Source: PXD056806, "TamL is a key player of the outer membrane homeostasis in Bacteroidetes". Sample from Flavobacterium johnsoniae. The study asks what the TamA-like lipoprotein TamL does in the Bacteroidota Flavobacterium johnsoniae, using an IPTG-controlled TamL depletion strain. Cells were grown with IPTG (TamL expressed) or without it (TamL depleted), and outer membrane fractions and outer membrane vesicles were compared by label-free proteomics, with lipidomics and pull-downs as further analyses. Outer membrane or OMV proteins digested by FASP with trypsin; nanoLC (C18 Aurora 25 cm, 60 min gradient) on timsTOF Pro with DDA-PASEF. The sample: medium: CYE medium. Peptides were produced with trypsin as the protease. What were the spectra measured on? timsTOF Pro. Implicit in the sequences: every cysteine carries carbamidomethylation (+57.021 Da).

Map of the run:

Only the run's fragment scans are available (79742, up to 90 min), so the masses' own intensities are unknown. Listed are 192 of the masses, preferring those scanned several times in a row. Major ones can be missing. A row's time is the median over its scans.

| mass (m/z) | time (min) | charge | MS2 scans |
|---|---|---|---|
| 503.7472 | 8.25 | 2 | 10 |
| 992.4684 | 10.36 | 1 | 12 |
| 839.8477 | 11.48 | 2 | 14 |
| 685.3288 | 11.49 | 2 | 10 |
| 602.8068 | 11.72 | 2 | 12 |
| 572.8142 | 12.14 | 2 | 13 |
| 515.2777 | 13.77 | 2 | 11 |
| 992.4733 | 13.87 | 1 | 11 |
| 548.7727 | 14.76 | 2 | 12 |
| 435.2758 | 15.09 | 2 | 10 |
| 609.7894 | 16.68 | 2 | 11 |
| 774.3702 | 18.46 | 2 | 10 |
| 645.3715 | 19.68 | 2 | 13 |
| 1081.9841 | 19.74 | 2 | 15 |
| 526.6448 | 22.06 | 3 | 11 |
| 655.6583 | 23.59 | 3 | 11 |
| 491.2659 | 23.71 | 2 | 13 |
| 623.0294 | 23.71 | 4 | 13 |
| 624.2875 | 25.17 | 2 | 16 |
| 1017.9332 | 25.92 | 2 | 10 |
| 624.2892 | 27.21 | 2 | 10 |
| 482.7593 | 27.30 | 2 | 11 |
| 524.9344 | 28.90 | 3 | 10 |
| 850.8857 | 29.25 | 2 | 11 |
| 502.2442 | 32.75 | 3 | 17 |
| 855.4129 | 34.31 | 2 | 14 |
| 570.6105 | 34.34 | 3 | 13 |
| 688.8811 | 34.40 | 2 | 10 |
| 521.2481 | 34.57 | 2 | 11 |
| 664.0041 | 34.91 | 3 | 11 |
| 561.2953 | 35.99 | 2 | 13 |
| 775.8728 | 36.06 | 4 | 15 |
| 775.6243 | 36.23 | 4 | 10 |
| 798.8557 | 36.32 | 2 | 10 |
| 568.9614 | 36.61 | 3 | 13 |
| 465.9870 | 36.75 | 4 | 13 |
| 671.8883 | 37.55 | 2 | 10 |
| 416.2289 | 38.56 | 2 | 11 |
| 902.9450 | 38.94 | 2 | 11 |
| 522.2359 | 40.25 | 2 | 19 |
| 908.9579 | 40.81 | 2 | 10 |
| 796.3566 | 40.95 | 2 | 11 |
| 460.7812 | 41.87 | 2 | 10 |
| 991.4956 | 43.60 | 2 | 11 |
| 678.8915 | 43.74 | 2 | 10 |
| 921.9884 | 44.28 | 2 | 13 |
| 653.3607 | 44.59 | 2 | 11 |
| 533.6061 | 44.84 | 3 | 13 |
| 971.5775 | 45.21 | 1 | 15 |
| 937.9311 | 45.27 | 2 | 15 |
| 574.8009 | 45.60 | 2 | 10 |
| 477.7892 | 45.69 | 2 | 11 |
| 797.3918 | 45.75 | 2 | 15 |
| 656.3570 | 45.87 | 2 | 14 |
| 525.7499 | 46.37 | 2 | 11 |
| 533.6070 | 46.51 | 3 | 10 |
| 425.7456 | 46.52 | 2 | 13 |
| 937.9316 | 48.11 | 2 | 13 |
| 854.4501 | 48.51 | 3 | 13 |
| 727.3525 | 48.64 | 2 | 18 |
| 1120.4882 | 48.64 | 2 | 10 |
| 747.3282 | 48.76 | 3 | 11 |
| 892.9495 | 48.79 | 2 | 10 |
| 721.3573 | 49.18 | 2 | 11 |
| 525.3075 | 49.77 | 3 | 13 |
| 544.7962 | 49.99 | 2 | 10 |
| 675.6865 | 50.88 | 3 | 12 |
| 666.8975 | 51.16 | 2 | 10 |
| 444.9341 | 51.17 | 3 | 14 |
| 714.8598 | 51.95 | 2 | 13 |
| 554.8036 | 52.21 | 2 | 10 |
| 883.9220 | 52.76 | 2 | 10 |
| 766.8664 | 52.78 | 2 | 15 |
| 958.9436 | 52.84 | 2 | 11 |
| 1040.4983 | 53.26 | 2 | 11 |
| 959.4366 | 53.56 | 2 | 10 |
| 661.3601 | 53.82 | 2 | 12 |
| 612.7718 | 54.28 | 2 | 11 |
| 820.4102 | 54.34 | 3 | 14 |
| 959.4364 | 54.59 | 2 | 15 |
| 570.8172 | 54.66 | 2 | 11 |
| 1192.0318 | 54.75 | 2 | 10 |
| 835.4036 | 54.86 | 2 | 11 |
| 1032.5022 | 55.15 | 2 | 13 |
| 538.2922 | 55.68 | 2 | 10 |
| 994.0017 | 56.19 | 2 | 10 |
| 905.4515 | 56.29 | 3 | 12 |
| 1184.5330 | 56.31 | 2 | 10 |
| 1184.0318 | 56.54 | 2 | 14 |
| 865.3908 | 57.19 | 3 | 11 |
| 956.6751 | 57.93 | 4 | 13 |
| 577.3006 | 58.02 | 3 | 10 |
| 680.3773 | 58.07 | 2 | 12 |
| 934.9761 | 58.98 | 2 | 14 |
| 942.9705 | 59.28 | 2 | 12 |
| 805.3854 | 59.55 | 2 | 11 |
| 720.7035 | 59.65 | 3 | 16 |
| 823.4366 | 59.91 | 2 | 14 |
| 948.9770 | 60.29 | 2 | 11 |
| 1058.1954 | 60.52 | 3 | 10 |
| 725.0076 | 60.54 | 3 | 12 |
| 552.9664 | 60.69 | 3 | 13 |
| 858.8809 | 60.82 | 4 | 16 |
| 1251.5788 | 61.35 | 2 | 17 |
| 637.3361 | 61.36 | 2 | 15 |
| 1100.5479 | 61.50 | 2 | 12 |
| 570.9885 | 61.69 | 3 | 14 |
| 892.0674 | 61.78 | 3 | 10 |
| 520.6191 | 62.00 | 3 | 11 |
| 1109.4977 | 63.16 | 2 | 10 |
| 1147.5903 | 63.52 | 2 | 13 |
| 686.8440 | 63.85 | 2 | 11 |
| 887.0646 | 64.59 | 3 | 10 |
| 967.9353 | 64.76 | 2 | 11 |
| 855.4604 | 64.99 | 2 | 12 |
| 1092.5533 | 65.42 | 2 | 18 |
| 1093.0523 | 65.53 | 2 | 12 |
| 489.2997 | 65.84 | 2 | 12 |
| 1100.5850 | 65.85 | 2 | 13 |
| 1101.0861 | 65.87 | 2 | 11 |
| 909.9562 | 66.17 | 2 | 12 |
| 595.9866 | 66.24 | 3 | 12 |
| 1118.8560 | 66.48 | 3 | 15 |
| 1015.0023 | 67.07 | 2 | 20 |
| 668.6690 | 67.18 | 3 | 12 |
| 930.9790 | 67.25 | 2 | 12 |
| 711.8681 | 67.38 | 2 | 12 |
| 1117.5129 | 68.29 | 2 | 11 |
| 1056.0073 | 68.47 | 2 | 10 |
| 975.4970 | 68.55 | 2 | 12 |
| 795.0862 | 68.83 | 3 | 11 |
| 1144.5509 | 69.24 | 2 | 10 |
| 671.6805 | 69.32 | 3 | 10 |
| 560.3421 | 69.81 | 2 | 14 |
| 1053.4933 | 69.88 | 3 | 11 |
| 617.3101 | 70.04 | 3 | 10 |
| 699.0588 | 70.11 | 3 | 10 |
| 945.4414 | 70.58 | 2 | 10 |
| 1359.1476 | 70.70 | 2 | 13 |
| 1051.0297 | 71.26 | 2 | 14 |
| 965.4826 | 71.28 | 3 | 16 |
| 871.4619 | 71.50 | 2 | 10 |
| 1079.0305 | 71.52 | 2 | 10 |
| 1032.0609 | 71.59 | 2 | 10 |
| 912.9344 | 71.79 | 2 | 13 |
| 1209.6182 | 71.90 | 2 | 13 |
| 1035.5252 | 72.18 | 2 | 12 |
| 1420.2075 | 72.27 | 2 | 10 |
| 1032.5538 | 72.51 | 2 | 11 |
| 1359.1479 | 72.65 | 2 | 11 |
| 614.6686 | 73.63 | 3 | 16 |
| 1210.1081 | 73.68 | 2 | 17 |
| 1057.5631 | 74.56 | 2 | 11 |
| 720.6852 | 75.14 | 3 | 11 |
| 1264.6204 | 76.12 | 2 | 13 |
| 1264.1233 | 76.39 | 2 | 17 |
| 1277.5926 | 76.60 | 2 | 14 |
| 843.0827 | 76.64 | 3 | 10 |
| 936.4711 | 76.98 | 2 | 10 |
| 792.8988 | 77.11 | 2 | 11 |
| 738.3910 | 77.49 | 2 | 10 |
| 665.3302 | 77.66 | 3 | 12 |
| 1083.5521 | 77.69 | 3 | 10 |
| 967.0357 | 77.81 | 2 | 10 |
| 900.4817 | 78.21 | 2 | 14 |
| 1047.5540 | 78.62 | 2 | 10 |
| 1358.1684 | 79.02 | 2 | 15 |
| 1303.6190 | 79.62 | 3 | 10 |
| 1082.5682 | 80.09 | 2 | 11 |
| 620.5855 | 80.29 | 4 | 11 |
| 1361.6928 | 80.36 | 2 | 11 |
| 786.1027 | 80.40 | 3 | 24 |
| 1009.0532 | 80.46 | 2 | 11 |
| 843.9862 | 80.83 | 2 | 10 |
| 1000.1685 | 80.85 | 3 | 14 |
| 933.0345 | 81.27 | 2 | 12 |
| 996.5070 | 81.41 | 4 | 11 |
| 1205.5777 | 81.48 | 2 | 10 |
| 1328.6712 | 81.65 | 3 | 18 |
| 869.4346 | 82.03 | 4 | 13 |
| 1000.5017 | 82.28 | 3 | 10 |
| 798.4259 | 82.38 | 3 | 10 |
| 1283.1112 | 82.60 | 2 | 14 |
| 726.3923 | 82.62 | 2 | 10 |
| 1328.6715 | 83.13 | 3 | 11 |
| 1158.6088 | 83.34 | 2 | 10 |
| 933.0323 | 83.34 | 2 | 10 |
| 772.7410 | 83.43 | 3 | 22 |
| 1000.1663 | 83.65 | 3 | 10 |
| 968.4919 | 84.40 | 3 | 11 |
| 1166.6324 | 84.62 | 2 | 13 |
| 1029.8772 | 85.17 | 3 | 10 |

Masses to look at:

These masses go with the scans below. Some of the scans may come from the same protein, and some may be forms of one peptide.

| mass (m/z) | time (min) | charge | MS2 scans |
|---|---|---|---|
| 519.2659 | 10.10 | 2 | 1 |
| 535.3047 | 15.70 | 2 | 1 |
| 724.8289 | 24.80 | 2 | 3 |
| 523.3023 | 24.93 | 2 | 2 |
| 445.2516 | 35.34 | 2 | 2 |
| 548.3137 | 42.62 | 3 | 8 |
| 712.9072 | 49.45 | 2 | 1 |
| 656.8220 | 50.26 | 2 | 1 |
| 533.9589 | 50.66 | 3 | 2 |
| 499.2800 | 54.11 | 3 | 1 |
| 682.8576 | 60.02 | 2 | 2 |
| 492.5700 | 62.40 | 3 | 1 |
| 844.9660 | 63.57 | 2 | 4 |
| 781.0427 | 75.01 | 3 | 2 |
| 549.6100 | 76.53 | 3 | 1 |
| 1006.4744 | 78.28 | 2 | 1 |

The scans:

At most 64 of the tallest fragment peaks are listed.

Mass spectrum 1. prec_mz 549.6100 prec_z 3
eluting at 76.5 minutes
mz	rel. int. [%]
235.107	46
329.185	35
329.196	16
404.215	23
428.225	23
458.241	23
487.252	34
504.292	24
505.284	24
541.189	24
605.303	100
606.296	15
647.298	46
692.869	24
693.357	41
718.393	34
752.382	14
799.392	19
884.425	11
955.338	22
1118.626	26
Best match: FDYDKLFIFEGPR
Estimated probability: 0.99
From: Hypothetical lipoprotein (Fjoh_3705, A5FDK5)
Interpreted peaks:
m/z 235.107: a2
m/z 329.196: y3
m/z 458.241: y4
m/z 541.189: b4
m/z 605.303: y5
m/z 692.869: y11++
m/z 718.393: y6

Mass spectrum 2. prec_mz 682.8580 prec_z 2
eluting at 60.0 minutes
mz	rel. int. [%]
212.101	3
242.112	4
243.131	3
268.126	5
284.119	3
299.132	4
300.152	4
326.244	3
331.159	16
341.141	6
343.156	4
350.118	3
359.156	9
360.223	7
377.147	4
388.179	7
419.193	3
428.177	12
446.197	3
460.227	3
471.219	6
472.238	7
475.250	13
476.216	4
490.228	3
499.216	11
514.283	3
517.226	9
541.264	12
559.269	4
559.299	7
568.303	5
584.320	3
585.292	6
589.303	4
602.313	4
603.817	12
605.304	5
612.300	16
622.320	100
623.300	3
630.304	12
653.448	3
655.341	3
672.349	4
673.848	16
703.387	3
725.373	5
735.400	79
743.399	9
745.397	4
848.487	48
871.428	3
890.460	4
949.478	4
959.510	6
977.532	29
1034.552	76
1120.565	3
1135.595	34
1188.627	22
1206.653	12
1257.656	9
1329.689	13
Best match: ASATGELIFDNVK
Estimated probability: 0.99
From: glutaryl-CoA dehydrogenase (ETF) (SAMN05444388_101658, A0A1M5H1K0)
Interpreted peaks:
m/z 212.101: b3-H2O
m/z 243.131: int. EL
m/z 331.159: b4
m/z 359.156: int. ATGE
m/z 360.223: y3
m/z 377.147: int. FDN
m/z 388.179: b5
m/z 475.250: y4
m/z 476.216: int. FDNV
m/z 490.228: int. IFDN
m/z 499.216: b6-H2O
m/z 517.226: b6
m/z 559.299: y10-H2O++
m/z 568.303: y10++
m/z 602.313: a7
m/z 603.817: y11++
m/z 605.304: y5-NH3
m/z 612.300: b7-H2O
m/z 622.320: y5
m/z 630.304: b7
m/z 673.848: precursor-H2O++
m/z 725.373: b8-H2O
m/z 735.400: y6
m/z 743.399: b8
m/z 848.487: y7
m/z 890.460: b9
m/z 959.510: y8-H2O
m/z 977.532: y8
m/z 1034.552: y9
m/z 1135.595: y10
m/z 1188.627: y11-H2O
m/z 1206.653: y11

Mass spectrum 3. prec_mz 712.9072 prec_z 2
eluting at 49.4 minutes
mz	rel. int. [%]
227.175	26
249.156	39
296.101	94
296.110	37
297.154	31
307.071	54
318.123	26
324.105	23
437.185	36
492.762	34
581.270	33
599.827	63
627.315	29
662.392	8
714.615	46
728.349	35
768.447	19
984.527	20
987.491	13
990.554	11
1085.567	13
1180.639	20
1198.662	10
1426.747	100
Best match: LILTTDHGTINVK
Estimated probability: 0.90
From: Response regulator receiver domain-containing protein (SAMN05444388_11078, A0A1M5SPD1)
Interpreted peaks:
m/z 227.175: b2
m/z 492.762: y9++
m/z 599.827: y11++
m/z 768.447: y7
m/z 984.527: y9
m/z 1085.567: y10
m/z 1180.639: y11-H2O
m/z 1198.662: y11

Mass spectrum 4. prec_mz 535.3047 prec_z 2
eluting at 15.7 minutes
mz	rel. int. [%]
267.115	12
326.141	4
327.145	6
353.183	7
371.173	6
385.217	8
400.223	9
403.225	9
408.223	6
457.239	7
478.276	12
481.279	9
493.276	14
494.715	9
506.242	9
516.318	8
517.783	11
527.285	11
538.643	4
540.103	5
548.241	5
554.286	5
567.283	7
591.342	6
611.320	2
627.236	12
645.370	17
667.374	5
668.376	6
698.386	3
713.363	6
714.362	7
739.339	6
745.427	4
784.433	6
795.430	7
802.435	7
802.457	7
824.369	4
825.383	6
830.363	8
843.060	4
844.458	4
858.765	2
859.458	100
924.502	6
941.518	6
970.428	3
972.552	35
Best match: PIGGTQLQQK
Estimated probability: 0.99
From: glutaryl-CoA dehydrogenase (ETF) (SAMN05444388_101658, A0A1M5H1K0)
Interpreted peaks:
m/z 385.217: y3-H2O
m/z 403.225: y3
m/z 408.223: b5-H2O
m/z 516.318: y4
m/z 554.286: b6
m/z 667.374: b7
m/z 745.427: y6
m/z 784.433: y7-H2O
m/z 795.430: b8
m/z 802.435: y7
m/z 859.458: y8
m/z 972.552: y9

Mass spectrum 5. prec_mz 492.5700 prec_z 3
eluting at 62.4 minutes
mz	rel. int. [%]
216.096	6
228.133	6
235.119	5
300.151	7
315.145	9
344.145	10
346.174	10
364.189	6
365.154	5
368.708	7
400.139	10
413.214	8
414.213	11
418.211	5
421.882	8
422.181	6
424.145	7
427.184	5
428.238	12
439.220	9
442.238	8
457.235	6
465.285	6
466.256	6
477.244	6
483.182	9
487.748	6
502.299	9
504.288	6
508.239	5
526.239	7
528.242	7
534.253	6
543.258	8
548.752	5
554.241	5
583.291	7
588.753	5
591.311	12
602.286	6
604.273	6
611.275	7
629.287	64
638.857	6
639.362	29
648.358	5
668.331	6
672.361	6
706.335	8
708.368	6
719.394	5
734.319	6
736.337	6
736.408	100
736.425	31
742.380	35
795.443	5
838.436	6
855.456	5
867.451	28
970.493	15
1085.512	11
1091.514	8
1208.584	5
Best match: YNLDDLLTDEHK
Estimated probability: 0.99
From: glutaryl-CoA dehydrogenase (ETF) (SAMN05444388_101658, A0A1M5H1K0)
Interpreted peaks:
m/z 315.145: y5++
m/z 344.145: int. LDD
m/z 413.214: y3
m/z 428.238: y7++
m/z 483.182: int. TDEH
m/z 528.242: y4
m/z 534.253: y9-H2O++
m/z 543.258: y9++
m/z 611.275: y5-H2O
m/z 629.287: y5
m/z 742.380: y6
m/z 838.436: y7-NH3
m/z 855.456: y7
m/z 970.493: y8
m/z 1085.512: y9

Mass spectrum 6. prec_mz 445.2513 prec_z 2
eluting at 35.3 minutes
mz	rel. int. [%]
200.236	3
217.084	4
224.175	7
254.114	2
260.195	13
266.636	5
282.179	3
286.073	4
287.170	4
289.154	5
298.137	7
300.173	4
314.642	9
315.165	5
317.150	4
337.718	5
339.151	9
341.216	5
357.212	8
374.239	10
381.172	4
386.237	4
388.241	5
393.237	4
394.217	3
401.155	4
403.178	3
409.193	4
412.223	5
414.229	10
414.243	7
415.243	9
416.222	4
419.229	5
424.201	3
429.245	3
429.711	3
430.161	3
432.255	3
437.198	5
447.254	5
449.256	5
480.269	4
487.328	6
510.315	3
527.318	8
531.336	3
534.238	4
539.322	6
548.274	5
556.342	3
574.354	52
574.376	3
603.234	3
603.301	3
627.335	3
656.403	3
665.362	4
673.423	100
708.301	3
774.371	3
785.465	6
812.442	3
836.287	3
Best match: SEVSLNIK
Estimated probability: 0.99
From: Small ribosomal subunit protein uS13 (rpsM, A5FN18)
Interpreted peaks:
m/z 217.084: b2
m/z 260.195: y2
m/z 298.137: b3-H2O
m/z 315.165: int. SLN
m/z 341.216: int. LNI
m/z 357.212: y3-NH3
m/z 374.239: y3
m/z 403.178: b4
m/z 487.328: y4
m/z 556.342: y5-H2O
m/z 574.354: y5
m/z 656.403: y6-NH3
m/z 673.423: y6

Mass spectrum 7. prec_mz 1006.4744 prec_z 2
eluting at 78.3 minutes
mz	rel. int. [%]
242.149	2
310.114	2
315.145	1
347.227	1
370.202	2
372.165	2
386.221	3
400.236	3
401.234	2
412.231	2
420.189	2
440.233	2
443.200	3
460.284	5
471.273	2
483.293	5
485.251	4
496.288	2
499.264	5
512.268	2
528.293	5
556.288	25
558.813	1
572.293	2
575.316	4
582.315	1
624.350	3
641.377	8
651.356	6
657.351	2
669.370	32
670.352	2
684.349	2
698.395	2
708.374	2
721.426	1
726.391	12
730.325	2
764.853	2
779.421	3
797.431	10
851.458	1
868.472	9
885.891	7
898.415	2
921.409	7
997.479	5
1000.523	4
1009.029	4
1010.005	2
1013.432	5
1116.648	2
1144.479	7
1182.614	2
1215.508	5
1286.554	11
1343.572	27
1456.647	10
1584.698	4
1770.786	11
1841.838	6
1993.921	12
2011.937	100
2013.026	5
Best match: GIAWGAIGAAMDCYDTALR
Estimated probability: 0.99
From: glutaryl-CoA dehydrogenase (ETF) (SAMN05444388_101658, A0A1M5H1K0)
Interpreted peaks:
m/z 242.149: b3
m/z 315.145: int. AWG
m/z 460.284: y4
m/z 485.251: b5
m/z 528.293: a6
m/z 556.288: b6
m/z 575.316: y5
m/z 641.377: a7
m/z 651.356: b7-H2O
m/z 669.370: b7
m/z 698.395: a8
m/z 708.374: b8-H2O
m/z 726.391: b8
m/z 779.421: b9-H2O
m/z 797.431: b9
m/z 868.472: b10
m/z 885.891: y16++
m/z 898.415: y7
m/z 921.409: y17++
m/z 997.479: precursor-H2O++
m/z 1013.432: y8
m/z 1144.479: y9
m/z 1215.508: y10
m/z 1286.554: y11
m/z 1343.572: y12
m/z 1456.647: y13
m/z 1584.698: y15
m/z 1770.786: y16
m/z 1841.838: y17
m/z 2011.937: precursor

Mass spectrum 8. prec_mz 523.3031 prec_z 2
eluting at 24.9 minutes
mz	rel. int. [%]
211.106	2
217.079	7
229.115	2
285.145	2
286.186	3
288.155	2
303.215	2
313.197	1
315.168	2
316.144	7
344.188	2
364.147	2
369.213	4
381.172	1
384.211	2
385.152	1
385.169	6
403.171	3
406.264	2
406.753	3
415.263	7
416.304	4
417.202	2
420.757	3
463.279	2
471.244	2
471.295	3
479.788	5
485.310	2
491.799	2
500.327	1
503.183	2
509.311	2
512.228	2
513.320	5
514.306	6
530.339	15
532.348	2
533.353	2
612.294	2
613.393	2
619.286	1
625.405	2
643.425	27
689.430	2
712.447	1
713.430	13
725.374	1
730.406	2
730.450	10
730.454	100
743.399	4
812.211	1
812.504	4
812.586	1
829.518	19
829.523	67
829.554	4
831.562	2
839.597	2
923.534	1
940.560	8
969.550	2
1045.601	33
Against scan 6, this peptide measures about 156.10 Da heavier. Recurring here: that scan's b2. Shifted by that mass: scan 6's y2 to 416.304 (y3 here), y3 to 530.339 (y4 here), y4 to 643.425 (y5 here), y5 to 730.454 (y6 here), y6 to 829.523 (y7 here).
Best match: SEVSLNIKR
Estimated probability: 0.99
From: Small ribosomal subunit protein uS13 (rpsM, A5FN18)
Interpreted peaks:
m/z 217.079: b2
m/z 286.186: y2-NH3
m/z 288.155: a3
m/z 303.215: y2
m/z 315.168: int. SLN
m/z 316.144: b3
m/z 385.169: b4-H2O
m/z 406.264: y7-H2O++
m/z 406.753: y7-NH3++
m/z 415.263: y7++
m/z 416.304: y3
m/z 479.788: y8++
m/z 513.320: y4-NH3
m/z 514.306: precursor-H2O++
m/z 530.339: y4
m/z 612.294: b6-H2O
m/z 643.425: y5
m/z 712.447: y6-H2O
m/z 713.430: y6-NH3
m/z 725.374: b7-H2O
m/z 730.454: y6
m/z 743.399: b7
m/z 812.504: y7-NH3
m/z 829.523: y7
m/z 940.560: y8-H2O
m/z 1045.601: precursor

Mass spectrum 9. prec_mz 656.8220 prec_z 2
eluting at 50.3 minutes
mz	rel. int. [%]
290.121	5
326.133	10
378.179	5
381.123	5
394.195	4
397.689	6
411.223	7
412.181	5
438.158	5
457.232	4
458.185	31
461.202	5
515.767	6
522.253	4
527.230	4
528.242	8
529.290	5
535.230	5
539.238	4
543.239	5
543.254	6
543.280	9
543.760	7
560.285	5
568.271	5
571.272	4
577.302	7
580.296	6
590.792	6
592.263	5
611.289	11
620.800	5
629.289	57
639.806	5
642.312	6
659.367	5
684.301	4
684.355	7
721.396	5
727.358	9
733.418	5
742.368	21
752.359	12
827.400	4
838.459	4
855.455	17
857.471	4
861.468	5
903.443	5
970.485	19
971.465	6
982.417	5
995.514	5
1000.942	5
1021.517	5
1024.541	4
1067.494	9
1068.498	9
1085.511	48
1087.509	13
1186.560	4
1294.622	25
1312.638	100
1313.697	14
Compared with scan 5, the neutral mass is about 163.06 Da lighter. The peaks in common include that scan's y4, y5, y6, y7, y8, y9 and y9++.
Best match: NLDDLLTDEHK
Estimated probability: 0.99
From: glutaryl-CoA dehydrogenase (ETF) (SAMN05444388_101658, A0A1M5H1K0)
Interpreted peaks:
m/z 326.133: b3-NH3
m/z 457.232: int. LDDL
m/z 458.185: b4
m/z 528.242: y4
m/z 543.254: y9++
m/z 543.280: a5
m/z 543.760: y9++ iso1
m/z 571.272: b5
m/z 590.792: y10-H2O++
m/z 629.289: y5
m/z 684.355: b6
m/z 742.368: y6
m/z 855.455: y7
m/z 970.485: y8
m/z 1067.494: y9-H2O
m/z 1068.498: y9-H2O iso1
m/z 1085.511: y9
m/z 1312.638: precursor

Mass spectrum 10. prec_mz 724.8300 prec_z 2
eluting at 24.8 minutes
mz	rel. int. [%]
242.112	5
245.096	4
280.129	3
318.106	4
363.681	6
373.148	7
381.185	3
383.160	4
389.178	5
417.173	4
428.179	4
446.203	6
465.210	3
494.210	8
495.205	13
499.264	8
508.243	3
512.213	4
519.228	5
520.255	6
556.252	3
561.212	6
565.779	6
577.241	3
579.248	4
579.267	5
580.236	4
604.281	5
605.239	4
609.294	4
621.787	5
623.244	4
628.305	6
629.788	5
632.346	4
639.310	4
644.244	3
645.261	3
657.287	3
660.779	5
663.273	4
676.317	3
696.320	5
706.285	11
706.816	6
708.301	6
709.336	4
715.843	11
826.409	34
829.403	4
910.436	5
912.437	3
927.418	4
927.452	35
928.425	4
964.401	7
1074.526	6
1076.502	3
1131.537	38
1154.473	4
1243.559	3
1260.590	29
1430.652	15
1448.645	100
Best match: GMEGFTTPETHNK
Estimated probability: 0.99
From: glutaryl-CoA dehydrogenase (ETF) (SAMN05444388_101658, A0A1M5H1K0)
Interpreted peaks:
m/z 318.106: b3
m/z 381.185: y3-NH3
m/z 465.210: int. PETH
m/z 499.264: y4
m/z 605.239: b6-H2O
m/z 621.787: y11-H2O++
m/z 623.244: b6
m/z 628.305: y5
m/z 696.320: y12++
m/z 706.285: b7-H2O
m/z 826.409: y7
m/z 910.436: y8-NH3
m/z 927.452: y8
m/z 1074.526: y9
m/z 1131.537: y10
m/z 1243.559: y11-NH3
m/z 1260.590: y11
m/z 1448.645: precursor

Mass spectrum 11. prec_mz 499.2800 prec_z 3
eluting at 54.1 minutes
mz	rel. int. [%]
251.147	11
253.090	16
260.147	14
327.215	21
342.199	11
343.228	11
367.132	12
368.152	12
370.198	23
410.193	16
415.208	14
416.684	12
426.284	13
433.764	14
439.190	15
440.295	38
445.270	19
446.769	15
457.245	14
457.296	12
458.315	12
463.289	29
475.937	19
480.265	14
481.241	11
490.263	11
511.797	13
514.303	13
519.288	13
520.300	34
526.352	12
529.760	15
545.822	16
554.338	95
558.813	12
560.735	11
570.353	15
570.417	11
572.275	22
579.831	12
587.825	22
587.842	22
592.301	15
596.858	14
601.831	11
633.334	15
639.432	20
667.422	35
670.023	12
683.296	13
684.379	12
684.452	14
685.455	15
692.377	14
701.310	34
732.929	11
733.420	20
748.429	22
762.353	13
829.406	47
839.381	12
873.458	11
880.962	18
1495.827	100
Best match: RLGLNIKEDYFK
Estimated probability: 0.99
From: Response regulator receiver domain-containing protein (SAMN05444388_11078, A0A1M5SPD1)
Interpreted peaks:
m/z 327.215: b3
m/z 415.208: y6++
m/z 440.295: b4
m/z 457.245: y3
m/z 520.300: b9++
m/z 554.338: b5
m/z 572.275: y4
m/z 601.831: b10++
m/z 639.432: a6
m/z 667.422: b6
m/z 683.296: y5-H2O
m/z 701.310: y5
m/z 829.406: y6
m/z 1495.827: precursor

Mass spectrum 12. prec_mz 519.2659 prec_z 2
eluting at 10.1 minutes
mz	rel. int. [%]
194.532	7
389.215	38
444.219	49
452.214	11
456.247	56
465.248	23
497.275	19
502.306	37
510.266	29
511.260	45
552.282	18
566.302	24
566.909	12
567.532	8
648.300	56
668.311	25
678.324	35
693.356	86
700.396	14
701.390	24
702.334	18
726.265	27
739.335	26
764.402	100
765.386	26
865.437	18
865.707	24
Best match: ATTAQISM(+15.99)AK
Estimated probability: 0.90
From: glutaryl-CoA dehydrogenase (ETF) (SAMN05444388_101658, A0A1M5H1K0)
Interpreted peaks:
m/z 452.214: y4
m/z 510.266: precursor-H2O++
m/z 693.356: y6
m/z 700.396: y7-CH4SO
m/z 764.402: y7
m/z 865.437: y8

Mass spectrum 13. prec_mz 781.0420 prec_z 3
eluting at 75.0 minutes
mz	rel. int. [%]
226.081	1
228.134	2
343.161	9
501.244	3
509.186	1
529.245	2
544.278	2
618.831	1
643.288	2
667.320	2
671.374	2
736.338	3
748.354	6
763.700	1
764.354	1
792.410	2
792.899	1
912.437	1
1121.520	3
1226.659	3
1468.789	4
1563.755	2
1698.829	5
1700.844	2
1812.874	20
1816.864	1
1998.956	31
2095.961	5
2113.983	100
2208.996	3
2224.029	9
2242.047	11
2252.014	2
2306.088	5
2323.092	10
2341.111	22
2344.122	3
Best match: VQDWNDDEIGAIRDAVSFYK
Estimated probability: 0.90
From: Small ribosomal subunit protein uS13 (rpsM, A5FN18)
Interpreted peaks:
m/z 228.134: b2
m/z 343.161: b3
m/z 501.244: a4
m/z 529.245: b4
m/z 544.278: y4
m/z 643.288: b5
m/z 748.354: b13-NH3++
m/z 792.410: y14++
m/z 1121.520: y19++
m/z 1226.659: y11
m/z 1468.789: y13
m/z 1698.829: y15
m/z 1812.874: y16
m/z 1998.956: y17
m/z 2095.961: y18-H2O
m/z 2113.983: y18
m/z 2224.029: y19-H2O
m/z 2242.047: y19
m/z 2341.111: precursor

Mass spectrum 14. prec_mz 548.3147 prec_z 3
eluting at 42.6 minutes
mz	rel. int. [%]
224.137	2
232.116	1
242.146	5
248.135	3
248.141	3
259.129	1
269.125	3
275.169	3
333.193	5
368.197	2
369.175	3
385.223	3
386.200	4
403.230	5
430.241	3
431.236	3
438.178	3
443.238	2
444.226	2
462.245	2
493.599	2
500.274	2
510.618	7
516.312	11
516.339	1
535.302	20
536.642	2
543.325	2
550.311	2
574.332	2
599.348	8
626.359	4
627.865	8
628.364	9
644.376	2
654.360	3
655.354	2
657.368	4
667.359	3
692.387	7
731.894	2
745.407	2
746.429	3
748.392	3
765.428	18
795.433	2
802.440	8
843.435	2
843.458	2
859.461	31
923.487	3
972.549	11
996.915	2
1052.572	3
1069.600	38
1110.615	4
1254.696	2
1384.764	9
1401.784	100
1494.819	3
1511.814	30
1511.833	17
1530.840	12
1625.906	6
Against scan 4, this peptide measures about 573.33 Da heavier. Recurring here: that scan's y3, y4, y7, y8 and y9.
Best match: IQFGKPIGGTQLQQK
Estimated probability: 0.99
From: glutaryl-CoA dehydrogenase (ETF) (SAMN05444388_101658, A0A1M5H1K0)
Interpreted peaks:
m/z 224.137: b2-H2O
m/z 242.146: b2
m/z 275.169: y2
m/z 333.193: int. FGK
m/z 386.200: y3-NH3
m/z 403.230: y3
m/z 430.241: y8++
m/z 510.618: y14+++
m/z 516.312: y4
m/z 535.302: y10++
m/z 574.332: b5
m/z 599.348: y11++
m/z 627.865: y12++
m/z 628.364: y12++ iso1
m/z 644.376: y5
m/z 654.360: b6-NH3
m/z 692.387: y13-H2O++
m/z 745.407: y6
m/z 765.428: y14++
m/z 802.440: y7
m/z 859.461: y8
m/z 972.549: y9
m/z 1052.572: y10-NH3
m/z 1069.600: y10
m/z 1110.615: b11-NH3
m/z 1254.696: y12
m/z 1384.764: y13-NH3
m/z 1401.784: y13
m/z 1511.833: y14-H2O

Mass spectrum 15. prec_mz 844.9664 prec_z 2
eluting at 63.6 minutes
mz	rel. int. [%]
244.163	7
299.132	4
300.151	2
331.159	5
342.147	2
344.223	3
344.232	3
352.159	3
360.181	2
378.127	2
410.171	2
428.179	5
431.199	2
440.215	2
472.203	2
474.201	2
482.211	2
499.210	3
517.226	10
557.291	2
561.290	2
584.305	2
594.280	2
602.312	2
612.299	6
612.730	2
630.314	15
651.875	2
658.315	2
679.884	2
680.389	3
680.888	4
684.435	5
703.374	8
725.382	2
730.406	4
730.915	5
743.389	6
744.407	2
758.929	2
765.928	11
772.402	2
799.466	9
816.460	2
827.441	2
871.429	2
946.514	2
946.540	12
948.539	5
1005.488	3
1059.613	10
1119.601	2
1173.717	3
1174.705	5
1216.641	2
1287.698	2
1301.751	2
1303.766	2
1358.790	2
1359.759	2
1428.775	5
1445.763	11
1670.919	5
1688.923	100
Relative to scan 2, the neutral mass is about 324.22 Da heavier. Recurring here: scan 2's b4, b6, b7 and b8. Moved by the same mass: scan 2's y3 to 684.435 (y6 here), y4 to 799.466 (y7 here), y5 to 946.540 (y8 here), y6 to 1059.613 (y9 here), y8 to 1301.751 (y11 here).
Best match: ASATGELIFDNVKVPK
Estimated probability: 0.99
From: glutaryl-CoA dehydrogenase (ETF) (SAMN05444388_101658, A0A1M5H1K0)
Interpreted peaks:
m/z 244.163: y2
m/z 331.159: b4
m/z 499.210: b6-H2O
m/z 517.226: b6
m/z 602.312: a7
m/z 612.299: b7-H2O
m/z 630.314: b7
m/z 679.884: y12++
m/z 684.435: y6
m/z 725.382: b8-H2O
m/z 730.406: y13++
m/z 730.915: y13++ iso1
m/z 743.389: b8
m/z 765.928: y14++
m/z 799.466: y7
m/z 946.540: y8
m/z 1005.488: b10
m/z 1059.613: y9
m/z 1301.751: y11
m/z 1358.790: y12
m/z 1445.763: b14
m/z 1688.923: precursor

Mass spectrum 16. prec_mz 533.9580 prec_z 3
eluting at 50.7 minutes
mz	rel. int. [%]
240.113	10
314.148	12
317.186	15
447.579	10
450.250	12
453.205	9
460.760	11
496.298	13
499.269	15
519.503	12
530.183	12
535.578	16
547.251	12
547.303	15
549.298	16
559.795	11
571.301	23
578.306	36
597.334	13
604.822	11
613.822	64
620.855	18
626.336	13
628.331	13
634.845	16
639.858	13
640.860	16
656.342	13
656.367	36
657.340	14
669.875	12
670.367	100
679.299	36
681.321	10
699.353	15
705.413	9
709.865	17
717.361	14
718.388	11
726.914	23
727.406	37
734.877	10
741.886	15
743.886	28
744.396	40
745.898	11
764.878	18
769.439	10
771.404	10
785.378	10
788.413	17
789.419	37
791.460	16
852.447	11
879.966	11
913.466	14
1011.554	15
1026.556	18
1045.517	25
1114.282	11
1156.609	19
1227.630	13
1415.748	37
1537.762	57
Best match: LAEKLEQERLELE
Estimated probability: 0.99
From: Methylmalonyl-CoA mutase-like protein (Fjoh_0013, A5FP20)
Interpreted peaks:
m/z 549.298: b9++
m/z 571.301: y9-NH3++
m/z 597.334: b10-NH3++
m/z 634.845: y10-H2O++
m/z 670.367: b11++
m/z 718.388: b12-NH3++
m/z 726.914: b12++
m/z 734.877: y12-H2O++
m/z 743.886: y12++
m/z 788.413: y6
m/z 1045.517: y8
m/z 1415.748: y11

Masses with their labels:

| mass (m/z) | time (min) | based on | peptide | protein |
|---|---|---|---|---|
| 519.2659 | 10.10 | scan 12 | ATTAQISM(+15.99)AK | glutaryl-CoA dehydrogenase (ETF) (A0A1M5H1K0) |
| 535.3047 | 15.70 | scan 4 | PIGGTQLQQK | glutaryl-CoA dehydrogenase (ETF) (A0A1M5H1K0) |
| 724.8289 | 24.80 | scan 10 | GMEGFTTPETHNK | glutaryl-CoA dehydrogenase (ETF) (A0A1M5H1K0) |
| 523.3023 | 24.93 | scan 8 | SEVSLNIKR | rpsM |
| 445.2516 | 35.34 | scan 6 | SEVSLNIK | rpsM |
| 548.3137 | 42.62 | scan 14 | IQFGKPIGGTQLQQK | glutaryl-CoA dehydrogenase (ETF) (A0A1M5H1K0) |
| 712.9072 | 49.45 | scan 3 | LILTTDHGTINVK | Response regulator receiver domain-containing protein (A0A1M5SPD1) |
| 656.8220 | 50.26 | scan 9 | NLDDLLTDEHK | glutaryl-CoA dehydrogenase (ETF) (A0A1M5H1K0) |
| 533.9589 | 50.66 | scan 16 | LAEKLEQERLELE | Methylmalonyl-CoA mutase-like protein (A5FP20) |
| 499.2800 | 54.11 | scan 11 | RLGLNIKEDYFK | Response regulator receiver domain-containing protein (A0A1M5SPD1) |
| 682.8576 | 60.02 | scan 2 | ASATGELIFDNVK | glutaryl-CoA dehydrogenase (ETF) (A0A1M5H1K0) |
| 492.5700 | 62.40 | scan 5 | YNLDDLLTDEHK | glutaryl-CoA dehydrogenase (ETF) (A0A1M5H1K0) |
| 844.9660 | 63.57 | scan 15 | ASATGELIFDNVKVPK | glutaryl-CoA dehydrogenase (ETF) (A0A1M5H1K0) |
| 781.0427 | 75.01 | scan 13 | VQDWNDDEIGAIRDAVSFYK | rpsM |
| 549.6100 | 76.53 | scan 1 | FDYDKLFIFEGPR | Hypothetical lipoprotein (A5FDK5) |
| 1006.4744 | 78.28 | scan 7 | GIAWGAIGAAMDCYDTALR | glutaryl-CoA dehydrogenase (ETF) (A0A1M5H1K0) |

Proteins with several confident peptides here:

- Scans 2, 4, 5, 7, 9, 10, 12, 14 and 15: 9 peptides of glutaryl-CoA dehydrogenase (ETF) (SAMN05444388_101658, A0A1M5H1K0). These scans cover residues 12-23, 198-210, 215-230, 253-271, 277-291 and 319-328 of its 393 residues.
- Scans 3 and 11: 2 peptides of Response regulator receiver domain-containing protein (SAMN05444388_11078, A0A1M5SPD1). These scans cover residues 318-329 and 409-421 of its 517 residues.
- Scans 6, 8 and 13: 3 peptides of Small ribosomal subunit protein uS13 (rpsM, A5FN18). These scans cover residues 45-64 and 71-79 of its 124 residues.